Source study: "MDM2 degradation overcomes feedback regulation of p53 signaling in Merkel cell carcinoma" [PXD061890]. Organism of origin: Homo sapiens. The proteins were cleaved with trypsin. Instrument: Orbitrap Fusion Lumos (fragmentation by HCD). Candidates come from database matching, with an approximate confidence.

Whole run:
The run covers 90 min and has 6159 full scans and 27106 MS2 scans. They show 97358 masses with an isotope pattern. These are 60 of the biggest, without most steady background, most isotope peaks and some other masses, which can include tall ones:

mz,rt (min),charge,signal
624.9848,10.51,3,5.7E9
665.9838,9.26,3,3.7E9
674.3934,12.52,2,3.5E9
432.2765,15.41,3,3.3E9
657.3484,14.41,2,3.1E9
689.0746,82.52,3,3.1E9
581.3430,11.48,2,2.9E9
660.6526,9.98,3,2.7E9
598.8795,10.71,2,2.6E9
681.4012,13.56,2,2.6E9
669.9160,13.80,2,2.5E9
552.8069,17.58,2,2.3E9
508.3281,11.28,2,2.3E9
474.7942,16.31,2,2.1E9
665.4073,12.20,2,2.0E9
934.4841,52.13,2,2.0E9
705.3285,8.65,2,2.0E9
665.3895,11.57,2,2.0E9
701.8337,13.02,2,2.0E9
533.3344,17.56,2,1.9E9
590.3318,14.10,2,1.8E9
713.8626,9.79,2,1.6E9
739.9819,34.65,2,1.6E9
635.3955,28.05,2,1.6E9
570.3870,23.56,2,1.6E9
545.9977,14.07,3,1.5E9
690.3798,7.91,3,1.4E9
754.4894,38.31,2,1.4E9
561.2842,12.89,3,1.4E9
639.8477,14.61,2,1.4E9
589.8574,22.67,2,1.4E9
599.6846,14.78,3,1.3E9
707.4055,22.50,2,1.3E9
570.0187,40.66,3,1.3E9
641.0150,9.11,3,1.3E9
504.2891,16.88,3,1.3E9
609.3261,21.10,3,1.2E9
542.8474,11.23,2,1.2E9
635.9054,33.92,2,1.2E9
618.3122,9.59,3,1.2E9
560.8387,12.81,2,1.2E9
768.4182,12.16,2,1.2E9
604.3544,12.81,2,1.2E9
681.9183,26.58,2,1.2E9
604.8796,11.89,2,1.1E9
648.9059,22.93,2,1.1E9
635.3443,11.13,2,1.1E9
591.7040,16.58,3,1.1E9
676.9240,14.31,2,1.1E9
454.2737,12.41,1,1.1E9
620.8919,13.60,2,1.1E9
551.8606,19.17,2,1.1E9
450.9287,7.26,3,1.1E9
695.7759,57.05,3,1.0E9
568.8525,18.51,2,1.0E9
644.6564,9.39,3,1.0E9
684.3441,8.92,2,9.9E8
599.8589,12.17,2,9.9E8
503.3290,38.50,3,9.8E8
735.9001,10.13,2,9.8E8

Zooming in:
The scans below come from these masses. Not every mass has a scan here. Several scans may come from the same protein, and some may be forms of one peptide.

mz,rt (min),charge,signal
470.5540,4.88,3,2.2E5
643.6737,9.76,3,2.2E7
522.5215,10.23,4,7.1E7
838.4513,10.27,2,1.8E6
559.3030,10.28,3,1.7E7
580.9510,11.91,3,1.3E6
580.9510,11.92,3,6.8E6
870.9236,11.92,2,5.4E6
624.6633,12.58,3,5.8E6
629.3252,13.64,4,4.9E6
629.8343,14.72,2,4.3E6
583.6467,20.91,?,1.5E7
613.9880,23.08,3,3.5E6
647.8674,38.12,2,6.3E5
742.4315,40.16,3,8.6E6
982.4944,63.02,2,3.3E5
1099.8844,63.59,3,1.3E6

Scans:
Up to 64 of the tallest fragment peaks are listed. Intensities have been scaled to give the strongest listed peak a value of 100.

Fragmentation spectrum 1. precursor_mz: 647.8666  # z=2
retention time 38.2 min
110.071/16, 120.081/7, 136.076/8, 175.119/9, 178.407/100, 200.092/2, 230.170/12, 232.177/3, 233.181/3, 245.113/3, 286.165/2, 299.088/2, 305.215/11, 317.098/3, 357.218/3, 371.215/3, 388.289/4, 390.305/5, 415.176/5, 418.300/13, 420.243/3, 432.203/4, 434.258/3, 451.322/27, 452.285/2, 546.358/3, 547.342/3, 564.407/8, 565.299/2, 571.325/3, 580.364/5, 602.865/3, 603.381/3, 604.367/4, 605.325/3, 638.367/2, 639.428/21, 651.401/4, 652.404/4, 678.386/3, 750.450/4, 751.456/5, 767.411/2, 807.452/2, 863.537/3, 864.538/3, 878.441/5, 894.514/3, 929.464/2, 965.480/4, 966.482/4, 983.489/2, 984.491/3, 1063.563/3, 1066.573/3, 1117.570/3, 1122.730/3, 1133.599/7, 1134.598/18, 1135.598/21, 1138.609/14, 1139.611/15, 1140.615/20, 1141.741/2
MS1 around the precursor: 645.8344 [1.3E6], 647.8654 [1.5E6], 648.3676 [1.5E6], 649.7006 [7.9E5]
Annotation: 418.300 (b1) | 305.215 (whole tag) | 175.119 (y1) | 120.081 (immonium F) | 415.176 (y3-NH3) | 390.305 (a1) | 432.203 (y3) | 750.450 (b4) | 603.381 (b3) | 863.537 (b5) | 546.358 (b2)
Proposed peptides: {"[+304.2071]-LQGFIPC[+57.0215]R": "probable, 90%"}
Protein: Mitogen-activated protein kinase kinase kinase 1 (MAP3K1, Q13233)

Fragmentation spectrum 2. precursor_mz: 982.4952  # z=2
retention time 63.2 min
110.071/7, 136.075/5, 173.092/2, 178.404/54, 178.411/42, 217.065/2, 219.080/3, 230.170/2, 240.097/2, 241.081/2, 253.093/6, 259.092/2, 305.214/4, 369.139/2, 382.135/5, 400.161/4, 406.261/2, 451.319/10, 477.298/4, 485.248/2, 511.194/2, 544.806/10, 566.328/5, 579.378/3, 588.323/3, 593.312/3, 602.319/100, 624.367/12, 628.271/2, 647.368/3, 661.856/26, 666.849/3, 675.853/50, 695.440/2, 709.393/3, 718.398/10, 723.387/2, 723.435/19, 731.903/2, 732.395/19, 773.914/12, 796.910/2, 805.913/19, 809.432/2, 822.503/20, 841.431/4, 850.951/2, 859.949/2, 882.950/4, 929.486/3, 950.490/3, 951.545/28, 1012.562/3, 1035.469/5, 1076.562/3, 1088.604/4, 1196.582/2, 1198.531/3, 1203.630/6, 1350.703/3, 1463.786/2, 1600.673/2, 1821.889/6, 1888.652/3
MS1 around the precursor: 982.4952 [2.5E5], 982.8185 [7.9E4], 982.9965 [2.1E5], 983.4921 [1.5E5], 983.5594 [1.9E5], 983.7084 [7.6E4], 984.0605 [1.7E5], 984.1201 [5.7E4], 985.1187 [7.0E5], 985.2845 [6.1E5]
Annotation: 602.319 (b8++) | 675.853 (b9++) | 951.545 (b6) | 822.503 (b5) | 723.435 (b4) | 732.395 (b10++) | 805.913 (b11++) | 624.367 (b3) | 544.806 (b7++) | 110.071 (immonium H) | 253.093 (int HD) | 1203.630 (b8) | 136.075 (immonium Y) | 382.135 (int EHD) | 1088.604 (b7) | 400.161 (int HDF) | 841.431 (b12++) | 305.214 (whole tag) | 882.950 (b13-H2O++) | 477.298 (b2) | 593.312 (b8-H2O++) | 950.490 (precursor-CH4SO++) | 1350.703 (b9) | 219.080 (int M[+15.9949]A) | 666.849 (b9-H2O++) | 406.261 (b1) | 723.387 (b10-H2O++) | 695.440 (a4) | 1463.786 (b10) | 173.092 (int AT) | 796.910 (b11-H2O++)
Proposed peptides: {"[+304.2071]-TAFVVEHDFIM[+15.9949]ATY": "secure, 99%"}
Protein: ATP-binding cassette sub-family E member 1 (ABCE1, P61221)

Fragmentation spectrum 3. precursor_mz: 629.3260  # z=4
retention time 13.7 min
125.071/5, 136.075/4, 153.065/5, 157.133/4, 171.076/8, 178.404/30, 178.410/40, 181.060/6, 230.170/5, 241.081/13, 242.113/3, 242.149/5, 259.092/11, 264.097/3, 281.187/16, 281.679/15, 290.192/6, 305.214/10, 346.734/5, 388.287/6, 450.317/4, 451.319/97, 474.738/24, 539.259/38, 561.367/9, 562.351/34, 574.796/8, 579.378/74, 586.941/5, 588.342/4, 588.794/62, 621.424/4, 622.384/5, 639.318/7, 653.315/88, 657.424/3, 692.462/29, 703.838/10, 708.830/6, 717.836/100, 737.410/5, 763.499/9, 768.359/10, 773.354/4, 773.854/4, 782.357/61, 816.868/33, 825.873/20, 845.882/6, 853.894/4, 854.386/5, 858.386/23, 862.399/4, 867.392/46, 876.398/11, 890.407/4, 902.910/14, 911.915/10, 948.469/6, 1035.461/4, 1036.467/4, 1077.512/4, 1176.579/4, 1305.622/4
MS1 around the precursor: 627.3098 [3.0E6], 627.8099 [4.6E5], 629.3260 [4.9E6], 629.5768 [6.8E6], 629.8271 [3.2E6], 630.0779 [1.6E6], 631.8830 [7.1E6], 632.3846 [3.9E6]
Annotation: 717.836 (b10++) | 451.319 (y1) | 653.315 (b9++) | 579.378 (y2) | 588.794 (b8++) | 782.357 (b11++) | 867.392 (b13-H2O++) | 539.259 (b7++) | 562.351 (y2-NH3) | 816.868 (b12-H2O++) | 692.462 (y3) | 474.738 (b6++) | 825.873 (b12++) | 281.679 (y2-NH3++) | 902.910 (b14-H2O++) | 241.081 (int EE-H2O) | 876.398 (b13++) | 259.092 (int EE) | 911.915 (b14++) | 305.214 (whole tag) | 763.499 (y4) | 561.367 (y2-H2O) | 708.830 (b10-H2O++) | 948.469 (b6) | 290.192 (y2++) | 242.149 (int LQ) | 346.734 (y3++) | 1176.579 (b8) | 1305.622 (b9) | 773.854 (b11-H2O++ 13C) | 1077.512 (b7) | 773.354 (b11-H2O++)
Proposed peptides: {"[+304.2071]-RGEGEDEVEEESTALQK[+304.2071]": "secure, 99%"}
Protein: Remodeling and spacing factor 1 (RSF1, Q96T23)

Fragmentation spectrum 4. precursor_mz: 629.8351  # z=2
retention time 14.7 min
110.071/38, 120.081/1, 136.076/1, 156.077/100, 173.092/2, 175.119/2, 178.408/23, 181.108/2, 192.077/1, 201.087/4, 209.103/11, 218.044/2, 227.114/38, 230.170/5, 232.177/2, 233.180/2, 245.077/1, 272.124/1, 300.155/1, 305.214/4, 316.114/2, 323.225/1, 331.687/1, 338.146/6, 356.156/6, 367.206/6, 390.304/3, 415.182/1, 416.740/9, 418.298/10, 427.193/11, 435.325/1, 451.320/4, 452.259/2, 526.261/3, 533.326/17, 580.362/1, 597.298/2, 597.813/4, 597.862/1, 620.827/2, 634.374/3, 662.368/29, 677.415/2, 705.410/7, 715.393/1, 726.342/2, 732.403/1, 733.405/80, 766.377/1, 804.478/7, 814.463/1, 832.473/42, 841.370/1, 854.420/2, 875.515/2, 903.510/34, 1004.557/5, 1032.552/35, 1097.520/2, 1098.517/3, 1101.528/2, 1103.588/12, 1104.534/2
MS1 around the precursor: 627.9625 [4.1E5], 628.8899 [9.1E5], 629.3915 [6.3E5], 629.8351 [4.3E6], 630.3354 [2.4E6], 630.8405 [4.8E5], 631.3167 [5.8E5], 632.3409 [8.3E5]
Annotation: 156.077 (y1) | 733.405 (b4) | 832.473 (b5) | 110.071 (immonium H) | 227.114 (y2) | 1032.552 (b7) | 903.510 (b6) | 662.368 (b3) | 533.326 (b2) | 1103.588 (b8) | 209.103 (y2-H2O) | 427.193 (y4) | 418.298 (b1) | 804.478 (a5) | 705.410 (a4) | 356.156 (y3) | 338.146 (y3-H2O) | 1004.557 (a7) | 201.087 (int EA) | 305.214 (whole tag) | 390.304 (a1) | 634.374 (a3) | 526.261 (y5) | 173.092 (int EA-CO) | 726.342 (y7) | 597.298 (y6) | 316.114 (int DEA) | 620.827 (precursor-H2O++) | 875.515 (a6) | 814.463 (b5-H2O) | 300.155 (int EAV) | 715.393 (b4-H2O) | 245.077 (int DE) | 841.370 (y8) | 272.124 (int AEA) | 415.182 (int DEAV)
Proposed peptides: {"[+304.2071]-LDEAVAEAH": "secure, 99%"}
Protein: Adenosylhomocysteinase (AHCY, P23526)

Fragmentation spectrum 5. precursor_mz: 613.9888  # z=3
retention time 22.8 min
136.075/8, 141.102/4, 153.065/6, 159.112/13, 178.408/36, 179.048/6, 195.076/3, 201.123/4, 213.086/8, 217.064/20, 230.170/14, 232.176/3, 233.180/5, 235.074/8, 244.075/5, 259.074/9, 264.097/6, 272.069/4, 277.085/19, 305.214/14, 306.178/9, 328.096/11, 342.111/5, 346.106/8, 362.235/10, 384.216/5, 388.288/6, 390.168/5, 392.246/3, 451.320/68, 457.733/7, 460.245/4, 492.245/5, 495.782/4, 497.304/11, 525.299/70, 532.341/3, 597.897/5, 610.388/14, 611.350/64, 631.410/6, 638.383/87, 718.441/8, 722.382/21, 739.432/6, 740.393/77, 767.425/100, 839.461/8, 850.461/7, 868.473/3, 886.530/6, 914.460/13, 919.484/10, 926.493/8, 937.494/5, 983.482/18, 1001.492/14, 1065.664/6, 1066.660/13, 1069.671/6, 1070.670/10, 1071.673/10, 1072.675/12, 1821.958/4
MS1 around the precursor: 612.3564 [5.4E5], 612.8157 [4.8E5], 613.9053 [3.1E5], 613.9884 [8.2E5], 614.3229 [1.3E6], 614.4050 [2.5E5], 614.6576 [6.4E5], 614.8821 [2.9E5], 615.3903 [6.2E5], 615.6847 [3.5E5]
Annotation: 767.425 (b4) | 638.383 (b3) | 740.393 (y3) | 525.299 (b2) | 451.320 (y1) | 611.350 (y2) | 722.382 (y3-H2O) | 217.064 (int M[+15.9949]S-H2O) | 277.085 (int EM[+15.9949]) | 983.482 (b6-H2O) | 305.214 (whole tag) | 610.388 (a3) | 1001.492 (b6) | 914.460 (b5) | 497.304 (a2) | 362.235 (b1) | 259.074 (int EM[+15.9949]-H2O) | 306.178 (y2++) | 926.493 (y5) | 839.461 (y4) | 136.075 (immonium Y) | 235.074 (int M[+15.9949]S) | 850.461 (b5-CH4SO) | 739.432 (a4) | 937.494 (b6-CH4SO) | 390.168 (int LEM[+15.9949])
Proposed peptides: {"[+304.2071]-GYLEM[+15.9949]SVEC[+57.0215]K[+304.2071]": "secure, 99%"}
Protein: Remodeling and spacing factor 1 (RSF1, Q96T23)

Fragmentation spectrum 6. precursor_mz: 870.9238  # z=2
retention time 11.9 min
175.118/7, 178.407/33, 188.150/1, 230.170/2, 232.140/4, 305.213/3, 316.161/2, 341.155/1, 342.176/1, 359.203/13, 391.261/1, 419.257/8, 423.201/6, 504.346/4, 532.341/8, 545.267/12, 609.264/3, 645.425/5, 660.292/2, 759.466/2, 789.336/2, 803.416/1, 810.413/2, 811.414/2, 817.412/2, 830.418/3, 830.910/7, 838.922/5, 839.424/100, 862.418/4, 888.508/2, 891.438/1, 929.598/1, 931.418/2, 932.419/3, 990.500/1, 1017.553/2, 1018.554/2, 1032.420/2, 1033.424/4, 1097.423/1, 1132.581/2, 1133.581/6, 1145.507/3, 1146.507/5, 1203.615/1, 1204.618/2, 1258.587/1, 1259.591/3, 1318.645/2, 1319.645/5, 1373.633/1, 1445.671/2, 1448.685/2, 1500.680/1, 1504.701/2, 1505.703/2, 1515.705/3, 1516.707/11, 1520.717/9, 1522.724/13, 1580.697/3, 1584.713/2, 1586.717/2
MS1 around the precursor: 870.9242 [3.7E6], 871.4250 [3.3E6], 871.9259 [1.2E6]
Annotation: 359.203 (y3-CH4SO) | 545.267 (y5-CH4SO) | 532.341 (b2) | 419.257 (b1) | 175.118 (y1) | 423.201 (y3) | 645.425 (b3) | 838.922 (precursor-CH4SO++) | 504.346 (a2) | 305.213 (whole tag) | 609.264 (y5) | 1145.507 (y10-CH4SO) | 1032.420 (y9-CH4SO) | 759.466 (b4) | 888.508 (b5) | 1132.581 (b7) | 789.336 (y7-CH4SO) | 1318.645 (b9) | 660.292 (y6-CH4SO) | 1017.553 (b6) | 1203.615 (b8) | 391.261 (a1) | 1258.587 (y11-CH4SO)
Proposed peptides: {"[+304.2071]-NIINEEDADTM[+15.9949]R": "secure, 99%"}
Protein: Remodeling and spacing factor 1 (RSF1, Q96T23)

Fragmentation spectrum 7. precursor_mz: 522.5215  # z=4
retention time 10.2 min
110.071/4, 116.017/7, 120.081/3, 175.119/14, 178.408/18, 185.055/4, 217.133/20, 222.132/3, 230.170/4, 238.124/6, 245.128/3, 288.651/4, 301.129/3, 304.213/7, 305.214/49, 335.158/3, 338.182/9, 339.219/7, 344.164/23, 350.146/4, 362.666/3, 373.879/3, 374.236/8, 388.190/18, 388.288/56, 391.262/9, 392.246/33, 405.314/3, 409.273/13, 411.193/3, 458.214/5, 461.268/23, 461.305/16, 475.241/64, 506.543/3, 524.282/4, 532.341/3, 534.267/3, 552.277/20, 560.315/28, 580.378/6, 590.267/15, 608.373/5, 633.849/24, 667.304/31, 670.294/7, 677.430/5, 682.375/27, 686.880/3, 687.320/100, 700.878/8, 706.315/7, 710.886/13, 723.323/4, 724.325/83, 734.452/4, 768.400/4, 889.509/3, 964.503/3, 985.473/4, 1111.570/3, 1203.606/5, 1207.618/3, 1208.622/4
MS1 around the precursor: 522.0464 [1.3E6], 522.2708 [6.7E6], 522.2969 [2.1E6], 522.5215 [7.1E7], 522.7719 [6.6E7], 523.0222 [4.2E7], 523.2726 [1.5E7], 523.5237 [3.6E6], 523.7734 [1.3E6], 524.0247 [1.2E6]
Annotation: 687.320 (y5) | 724.325 (b4) | 475.241 (y3) | 305.214 (whole tag) | 392.246 (b1) | 667.304 (b3) | 560.315 (y6++) | 682.375 (y8++) | 633.849 (y7++) | 344.164 (y5++) | 552.277 (b2) | 217.133 (int PF-CO) | 590.267 (y4) | 175.119 (y1) | 710.886 (y9++) | 338.182 (y2) | 700.878 (b7++) | 706.315 (b4-H2O) | 670.294 (y5-NH3) | 580.378 (int FK[+304.2071]) | 238.124 (y3++) | 458.214 (y3-NH3) | 677.430 (int PFK[+304.2071]) | 734.452 (int GPFK[+304.2071]) | 350.146 (int PDH) | 768.400 (y10++) | 524.282 (a2) | 110.071 (immonium H) | 534.267 (b2-H2O) | 335.158 (y5-H2O++) | 120.081 (immonium F) | 889.509 (int PFK[+304.2071]PD) | 373.879 (y6+++) | 301.129 (int HY) | 245.128 (int PF)
Proposed peptides: {"[+304.2071]-SC[+57.0215]DGPFK[+304.2071]PDHYR": "secure, 99%"}
Protein: Adenosylhomocysteinase (AHCY, P23526)

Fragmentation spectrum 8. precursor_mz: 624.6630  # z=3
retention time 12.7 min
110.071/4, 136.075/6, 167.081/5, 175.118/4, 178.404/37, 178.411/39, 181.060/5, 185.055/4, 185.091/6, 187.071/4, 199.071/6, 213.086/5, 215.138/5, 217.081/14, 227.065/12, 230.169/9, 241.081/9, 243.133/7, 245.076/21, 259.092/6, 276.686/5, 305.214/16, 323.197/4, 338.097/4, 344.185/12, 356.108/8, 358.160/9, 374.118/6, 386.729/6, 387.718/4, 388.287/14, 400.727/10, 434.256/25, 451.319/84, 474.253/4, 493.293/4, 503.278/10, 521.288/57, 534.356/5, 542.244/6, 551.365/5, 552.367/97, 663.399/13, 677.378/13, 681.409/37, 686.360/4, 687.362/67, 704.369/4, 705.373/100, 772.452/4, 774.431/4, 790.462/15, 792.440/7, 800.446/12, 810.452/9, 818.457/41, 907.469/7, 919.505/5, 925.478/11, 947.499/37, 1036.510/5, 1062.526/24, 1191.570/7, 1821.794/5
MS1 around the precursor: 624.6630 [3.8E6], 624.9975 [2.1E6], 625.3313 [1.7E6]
Annotation: 705.373 (b4) | 552.367 (y2) | 451.319 (y1) | 687.362 (b4-H2O) | 521.288 (b2) | 818.457 (b5) | 947.499 (b6) | 681.409 (y3) | 434.256 (b1) | 1062.526 (b7) | 245.076 (int ED) | 305.214 (whole tag) | 790.462 (a5) | 217.081 (int ED-CO) | 677.378 (a4) | 663.399 (y3-H2O) | 800.446 (b5-H2O) | 227.065 (int ED-H2O) | 925.478 (y5) | 503.278 (b2-H2O) | 358.160 (int LED) | 810.452 (y4) | 241.081 (int EE-H2O) | 356.108 (int EDE-H2O) | 792.440 (y4-H2O) | 907.469 (y5-H2O) | 243.133 (int LE) | 1191.570 (b8) | 374.118 (int EDE) | 542.244 (int PSLED) | 185.091 (int SP) | 259.092 (int EE) | 534.356 (y2-H2O) | 1036.510 (y6-H2O) | 276.686 (y2++) | 919.505 (a6) | 167.081 (int SP-H2O) | 215.138 (int LE-CO) | 493.293 (a2)
Proposed peptides: {"[+304.2071]-ESPSLEDEETK[+304.2071]": "secure, 99%"}
Protein: Remodeling and spacing factor 1 (RSF1, Q96T23)

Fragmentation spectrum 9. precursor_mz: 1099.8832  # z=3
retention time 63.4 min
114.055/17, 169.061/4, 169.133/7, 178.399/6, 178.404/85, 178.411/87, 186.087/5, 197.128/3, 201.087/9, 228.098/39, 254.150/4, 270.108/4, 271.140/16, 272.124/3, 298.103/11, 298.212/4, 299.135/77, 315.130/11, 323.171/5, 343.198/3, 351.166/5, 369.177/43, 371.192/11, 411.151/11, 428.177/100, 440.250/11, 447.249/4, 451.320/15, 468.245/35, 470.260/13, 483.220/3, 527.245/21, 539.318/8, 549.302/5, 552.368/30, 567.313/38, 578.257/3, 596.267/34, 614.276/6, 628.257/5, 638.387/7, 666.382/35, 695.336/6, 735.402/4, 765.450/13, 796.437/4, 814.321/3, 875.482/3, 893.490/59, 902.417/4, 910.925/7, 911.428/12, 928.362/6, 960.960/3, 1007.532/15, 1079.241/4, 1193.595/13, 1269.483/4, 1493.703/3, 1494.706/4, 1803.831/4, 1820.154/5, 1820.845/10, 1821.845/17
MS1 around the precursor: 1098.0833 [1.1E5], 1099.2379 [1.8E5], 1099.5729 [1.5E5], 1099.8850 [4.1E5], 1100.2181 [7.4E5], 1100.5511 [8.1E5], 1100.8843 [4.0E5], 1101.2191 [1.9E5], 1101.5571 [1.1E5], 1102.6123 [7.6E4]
Annotation: 428.177 (b4) | 299.135 (b3) | 893.490 (y5) | 369.177 (int PVGD) | 228.098 (b2) | 567.313 (int PVGDVV) | 468.245 (int PVGDV) | 596.267 (b6-H2O) | 552.368 (y2) | 527.245 (b5) | 114.055 (b1) | 1821.845 (y14 13C) | 271.140 (a3) | 1007.532 (y6) | 451.320 (y1) | 1193.595 (y8) | 911.428 (y14++ 13C) | 411.151 (b4-NH3) | 371.192 (int VGDV) | 315.130 (int NAE) | 1820.845 (y14) | 201.087 (int AE) | 169.133 (int VP-CO) | 910.925 (y14++) | 695.336 (b7-H2O) | 614.276 (b6) | 628.257 (int PTEGNE) | 186.087 (int NA) | 796.437 (y4) | 1494.706 (y11 13C) | 254.150 (int PVG) | 447.249 (y5++) | 1803.831 (y14-NH3) | 902.417 (y14-NH3++) | 298.212 (int VVV) | 272.124 (int VGD) | 1493.703 (y11) | 875.482 (y5-H2O) | 197.128 (int VP)
Proposed peptides: {"[+42.0106]-ANAEVSVPVGDVVVVPTEGNEGENPEDTK[+304.2071]": "secure, 99%"}
Protein: Glucocorticoid modulatory element-binding protein 1 (GMEB1, Q9Y692)

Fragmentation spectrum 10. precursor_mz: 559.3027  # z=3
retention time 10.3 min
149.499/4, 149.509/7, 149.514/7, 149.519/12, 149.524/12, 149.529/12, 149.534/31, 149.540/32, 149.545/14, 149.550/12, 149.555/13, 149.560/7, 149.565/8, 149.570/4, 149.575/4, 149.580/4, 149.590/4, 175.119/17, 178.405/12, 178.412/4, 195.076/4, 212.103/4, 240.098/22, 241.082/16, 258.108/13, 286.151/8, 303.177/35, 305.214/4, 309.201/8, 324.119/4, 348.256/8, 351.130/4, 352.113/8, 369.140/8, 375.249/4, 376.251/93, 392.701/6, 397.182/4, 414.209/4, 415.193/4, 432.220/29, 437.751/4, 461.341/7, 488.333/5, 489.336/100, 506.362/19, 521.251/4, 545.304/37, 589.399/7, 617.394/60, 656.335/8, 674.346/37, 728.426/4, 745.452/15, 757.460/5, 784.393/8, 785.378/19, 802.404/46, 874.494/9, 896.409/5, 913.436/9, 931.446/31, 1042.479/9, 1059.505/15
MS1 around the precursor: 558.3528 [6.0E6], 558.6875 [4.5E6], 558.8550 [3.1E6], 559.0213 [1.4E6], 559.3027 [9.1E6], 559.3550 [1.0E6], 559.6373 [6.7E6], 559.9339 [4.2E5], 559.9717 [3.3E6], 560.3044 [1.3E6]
Annotation: 489.336 (b2) | 376.251 (b1) | 617.394 (b3) | 802.404 (y6) | 674.346 (y5) | 545.304 (y4) | 303.177 (y2) | 931.446 (y7) | 432.220 (y3) | 240.098 (int QE-H2O) | 785.378 (y6-NH3) | 175.119 (y1) | 745.452 (b4) | 1059.505 (y8) | 258.108 (int QE) | 874.494 (b5) | 1042.479 (y8-NH3) | 913.436 (y7-H2O) | 784.393 (y6-H2O) | 286.151 (y2-NH3) | 656.335 (y5-H2O) | 348.256 (a1) | 589.399 (a3) | 461.341 (a2) | 392.701 (y6-H2O++) | 415.193 (y3-NH3) | 728.426 (b4-NH3) | 305.214 (whole tag) | 521.251 (y8-H2O++) | 414.209 (y3-H2O)
Proposed peptides: {"[+304.2071]-ALQQEQEIEQR": "secure, 99%"}
Protein: Transcriptional repressor p66-beta (GATAD2B, Q8WXI9) (or a close relative)

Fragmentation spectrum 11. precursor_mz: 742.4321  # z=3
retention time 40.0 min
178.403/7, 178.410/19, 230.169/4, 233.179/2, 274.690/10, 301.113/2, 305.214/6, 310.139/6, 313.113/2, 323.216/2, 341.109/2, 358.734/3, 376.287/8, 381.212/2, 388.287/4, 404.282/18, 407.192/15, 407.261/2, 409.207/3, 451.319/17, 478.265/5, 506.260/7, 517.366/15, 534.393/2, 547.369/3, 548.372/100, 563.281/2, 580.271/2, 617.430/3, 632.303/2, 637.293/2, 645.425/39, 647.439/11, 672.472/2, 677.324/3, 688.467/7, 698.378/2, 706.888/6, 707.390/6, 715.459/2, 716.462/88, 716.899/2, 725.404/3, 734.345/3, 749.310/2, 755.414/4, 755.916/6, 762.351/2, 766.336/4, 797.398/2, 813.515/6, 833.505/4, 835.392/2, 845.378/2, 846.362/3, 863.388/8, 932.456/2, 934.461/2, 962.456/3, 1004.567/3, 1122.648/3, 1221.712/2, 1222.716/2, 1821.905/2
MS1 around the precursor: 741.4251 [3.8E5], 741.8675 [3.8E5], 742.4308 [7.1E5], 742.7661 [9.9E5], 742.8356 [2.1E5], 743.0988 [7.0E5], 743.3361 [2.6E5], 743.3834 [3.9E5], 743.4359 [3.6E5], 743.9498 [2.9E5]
Annotation: 548.372 (y2) | 716.462 (b4) | 645.425 (b3) | 404.282 (b1) | 451.319 (y1) | 517.366 (b2) | 407.192 (int PPPD) | 647.439 (y3) | 274.690 (y2++) | 376.287 (a1) | 688.467 (a4) | 506.260 (int PPPDV) | 813.515 (b5) | 305.214 (whole tag) | 707.390 (y11++ 13C) | 310.139 (int PPD) | 706.888 (y11++) | 755.916 (y12++ 13C) | 755.414 (y12++) | 833.505 (y5) | 617.430 (a3) | 1122.648 (b8) | 409.207 (int PPDV) | 1004.567 (y7) | 563.281 (int PPPDVG) | 698.378 (y11-NH3++) | 1222.716 (b9 13C) | 301.113 (int NGE) | 1221.712 (b9) | 580.271 (int PPDVGN)
Proposed peptides: {"[+304.2071]-VLQAPPPDVGNGEVPK[+304.2071]": "secure, 99%"}
Protein: Remodeling and spacing factor 1 (RSF1, Q96T23)

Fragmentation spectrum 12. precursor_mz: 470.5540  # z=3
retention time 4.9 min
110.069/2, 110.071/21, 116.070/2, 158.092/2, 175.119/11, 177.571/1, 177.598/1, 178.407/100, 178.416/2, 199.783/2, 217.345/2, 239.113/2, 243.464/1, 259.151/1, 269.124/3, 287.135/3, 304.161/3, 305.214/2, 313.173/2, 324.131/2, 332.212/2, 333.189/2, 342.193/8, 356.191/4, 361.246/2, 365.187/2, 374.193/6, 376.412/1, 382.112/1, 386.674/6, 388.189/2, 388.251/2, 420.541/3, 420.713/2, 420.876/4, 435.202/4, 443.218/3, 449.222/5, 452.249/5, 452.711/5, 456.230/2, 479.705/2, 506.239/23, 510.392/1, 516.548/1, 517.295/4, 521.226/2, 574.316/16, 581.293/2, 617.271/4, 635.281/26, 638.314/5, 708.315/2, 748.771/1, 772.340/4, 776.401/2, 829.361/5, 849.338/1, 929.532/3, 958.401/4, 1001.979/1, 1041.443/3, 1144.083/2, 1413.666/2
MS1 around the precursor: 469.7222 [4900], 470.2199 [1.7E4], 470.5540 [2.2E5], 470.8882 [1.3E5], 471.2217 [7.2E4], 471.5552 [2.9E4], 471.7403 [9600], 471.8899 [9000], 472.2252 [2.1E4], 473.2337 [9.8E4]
Annotation: 635.281 (y5) | 506.239 (y4) | 110.071 (immonium H) | 574.316 (b3-CH4SO) | 175.119 (y1) | 386.674 (y6++) | 452.249 (b1) | 638.314 (b3) | 449.222 (precursor-CH4SO+++) | 452.711 (b5++) | 829.361 (y7) | 958.401 (y8) | 772.340 (y6) | 435.202 (y3) | 517.295 (b2-CH4SO) | 617.271 (y5-H2O) | 304.161 (y2) | 287.135 (y2-NH3) | 388.189 (b4++) | 158.092 (y1-NH3) | 479.705 (y8++) | 324.131 (int EGH) | 305.214 (whole tag) | 581.293 (b2)
Proposed peptides: {"[+304.2071]-M[+15.9949]EGHEAMER": "secure, 99%"}
Protein: Transcriptional repressor p66-beta (GATAD2B, Q8WXI9)

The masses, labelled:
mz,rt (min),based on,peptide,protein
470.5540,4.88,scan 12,[+304.2071]-M[+15.9949]EGHEAMER,GATAD2B
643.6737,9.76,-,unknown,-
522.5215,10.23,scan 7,[+304.2071]-SC[+57.0215]DGPFK[+304.2071]PDHYR,AHCY
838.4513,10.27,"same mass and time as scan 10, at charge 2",[+304.2071]-ALQQEQEIEQR,GATAD2B (or a close relative)
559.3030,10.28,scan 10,[+304.2071]-ALQQEQEIEQR,GATAD2B (or a close relative)
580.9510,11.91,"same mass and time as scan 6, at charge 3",[+304.2071]-NIINEEDADTM[+15.9949]R,RSF1
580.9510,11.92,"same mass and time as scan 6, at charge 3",[+304.2071]-NIINEEDADTM[+15.9949]R,RSF1
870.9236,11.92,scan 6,[+304.2071]-NIINEEDADTM[+15.9949]R,RSF1
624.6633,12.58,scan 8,[+304.2071]-ESPSLEDEETK[+304.2071],RSF1
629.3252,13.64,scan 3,[+304.2071]-RGEGEDEVEEESTALQK[+304.2071],RSF1
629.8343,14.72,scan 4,[+304.2071]-LDEAVAEAH,AHCY
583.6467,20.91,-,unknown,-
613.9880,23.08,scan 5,[+304.2071]-GYLEM[+15.9949]SVEC[+57.0215]K[+304.2071],RSF1
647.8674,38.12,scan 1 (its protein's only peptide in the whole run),[+304.2071]-LQGFIPC[+57.0215]R,MAP3K1 (rests on one peptide)
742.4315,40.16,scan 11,[+304.2071]-VLQAPPPDVGNGEVPK[+304.2071],RSF1
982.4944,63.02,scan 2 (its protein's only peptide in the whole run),[+304.2071]-TAFVVEHDFIM[+15.9949]ATY,ABCE1 (rests on one peptide)
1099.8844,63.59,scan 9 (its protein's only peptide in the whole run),[+42.0106]-ANAEVSVPVGDVVVVPTEGNEGENPEDTK[+304.2071],GMEB1 (rests on one peptide)

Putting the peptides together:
- Scans 3, 5, 6, 8 and 11: 5 peptides of Remodeling and spacing factor 1 (RSF1, Q96T23). These scans cover residues 50-65, 110-119, 139-150, 226-236 and 800-816 of its 1441 residues.
- Scans 4 and 7: 2 peptides of Adenosylhomocysteinase (AHCY, P23526). These scans cover residues 390-398 and 420-431 of its 432 residues.
- Scans 10 and 12: 2 peptides of Transcriptional repressor p66-beta (GATAD2B, Q8WXI9). These scans cover residues 34-42 and 468-478 of its 593 residues. 1 of the peptides could also come from a close relative.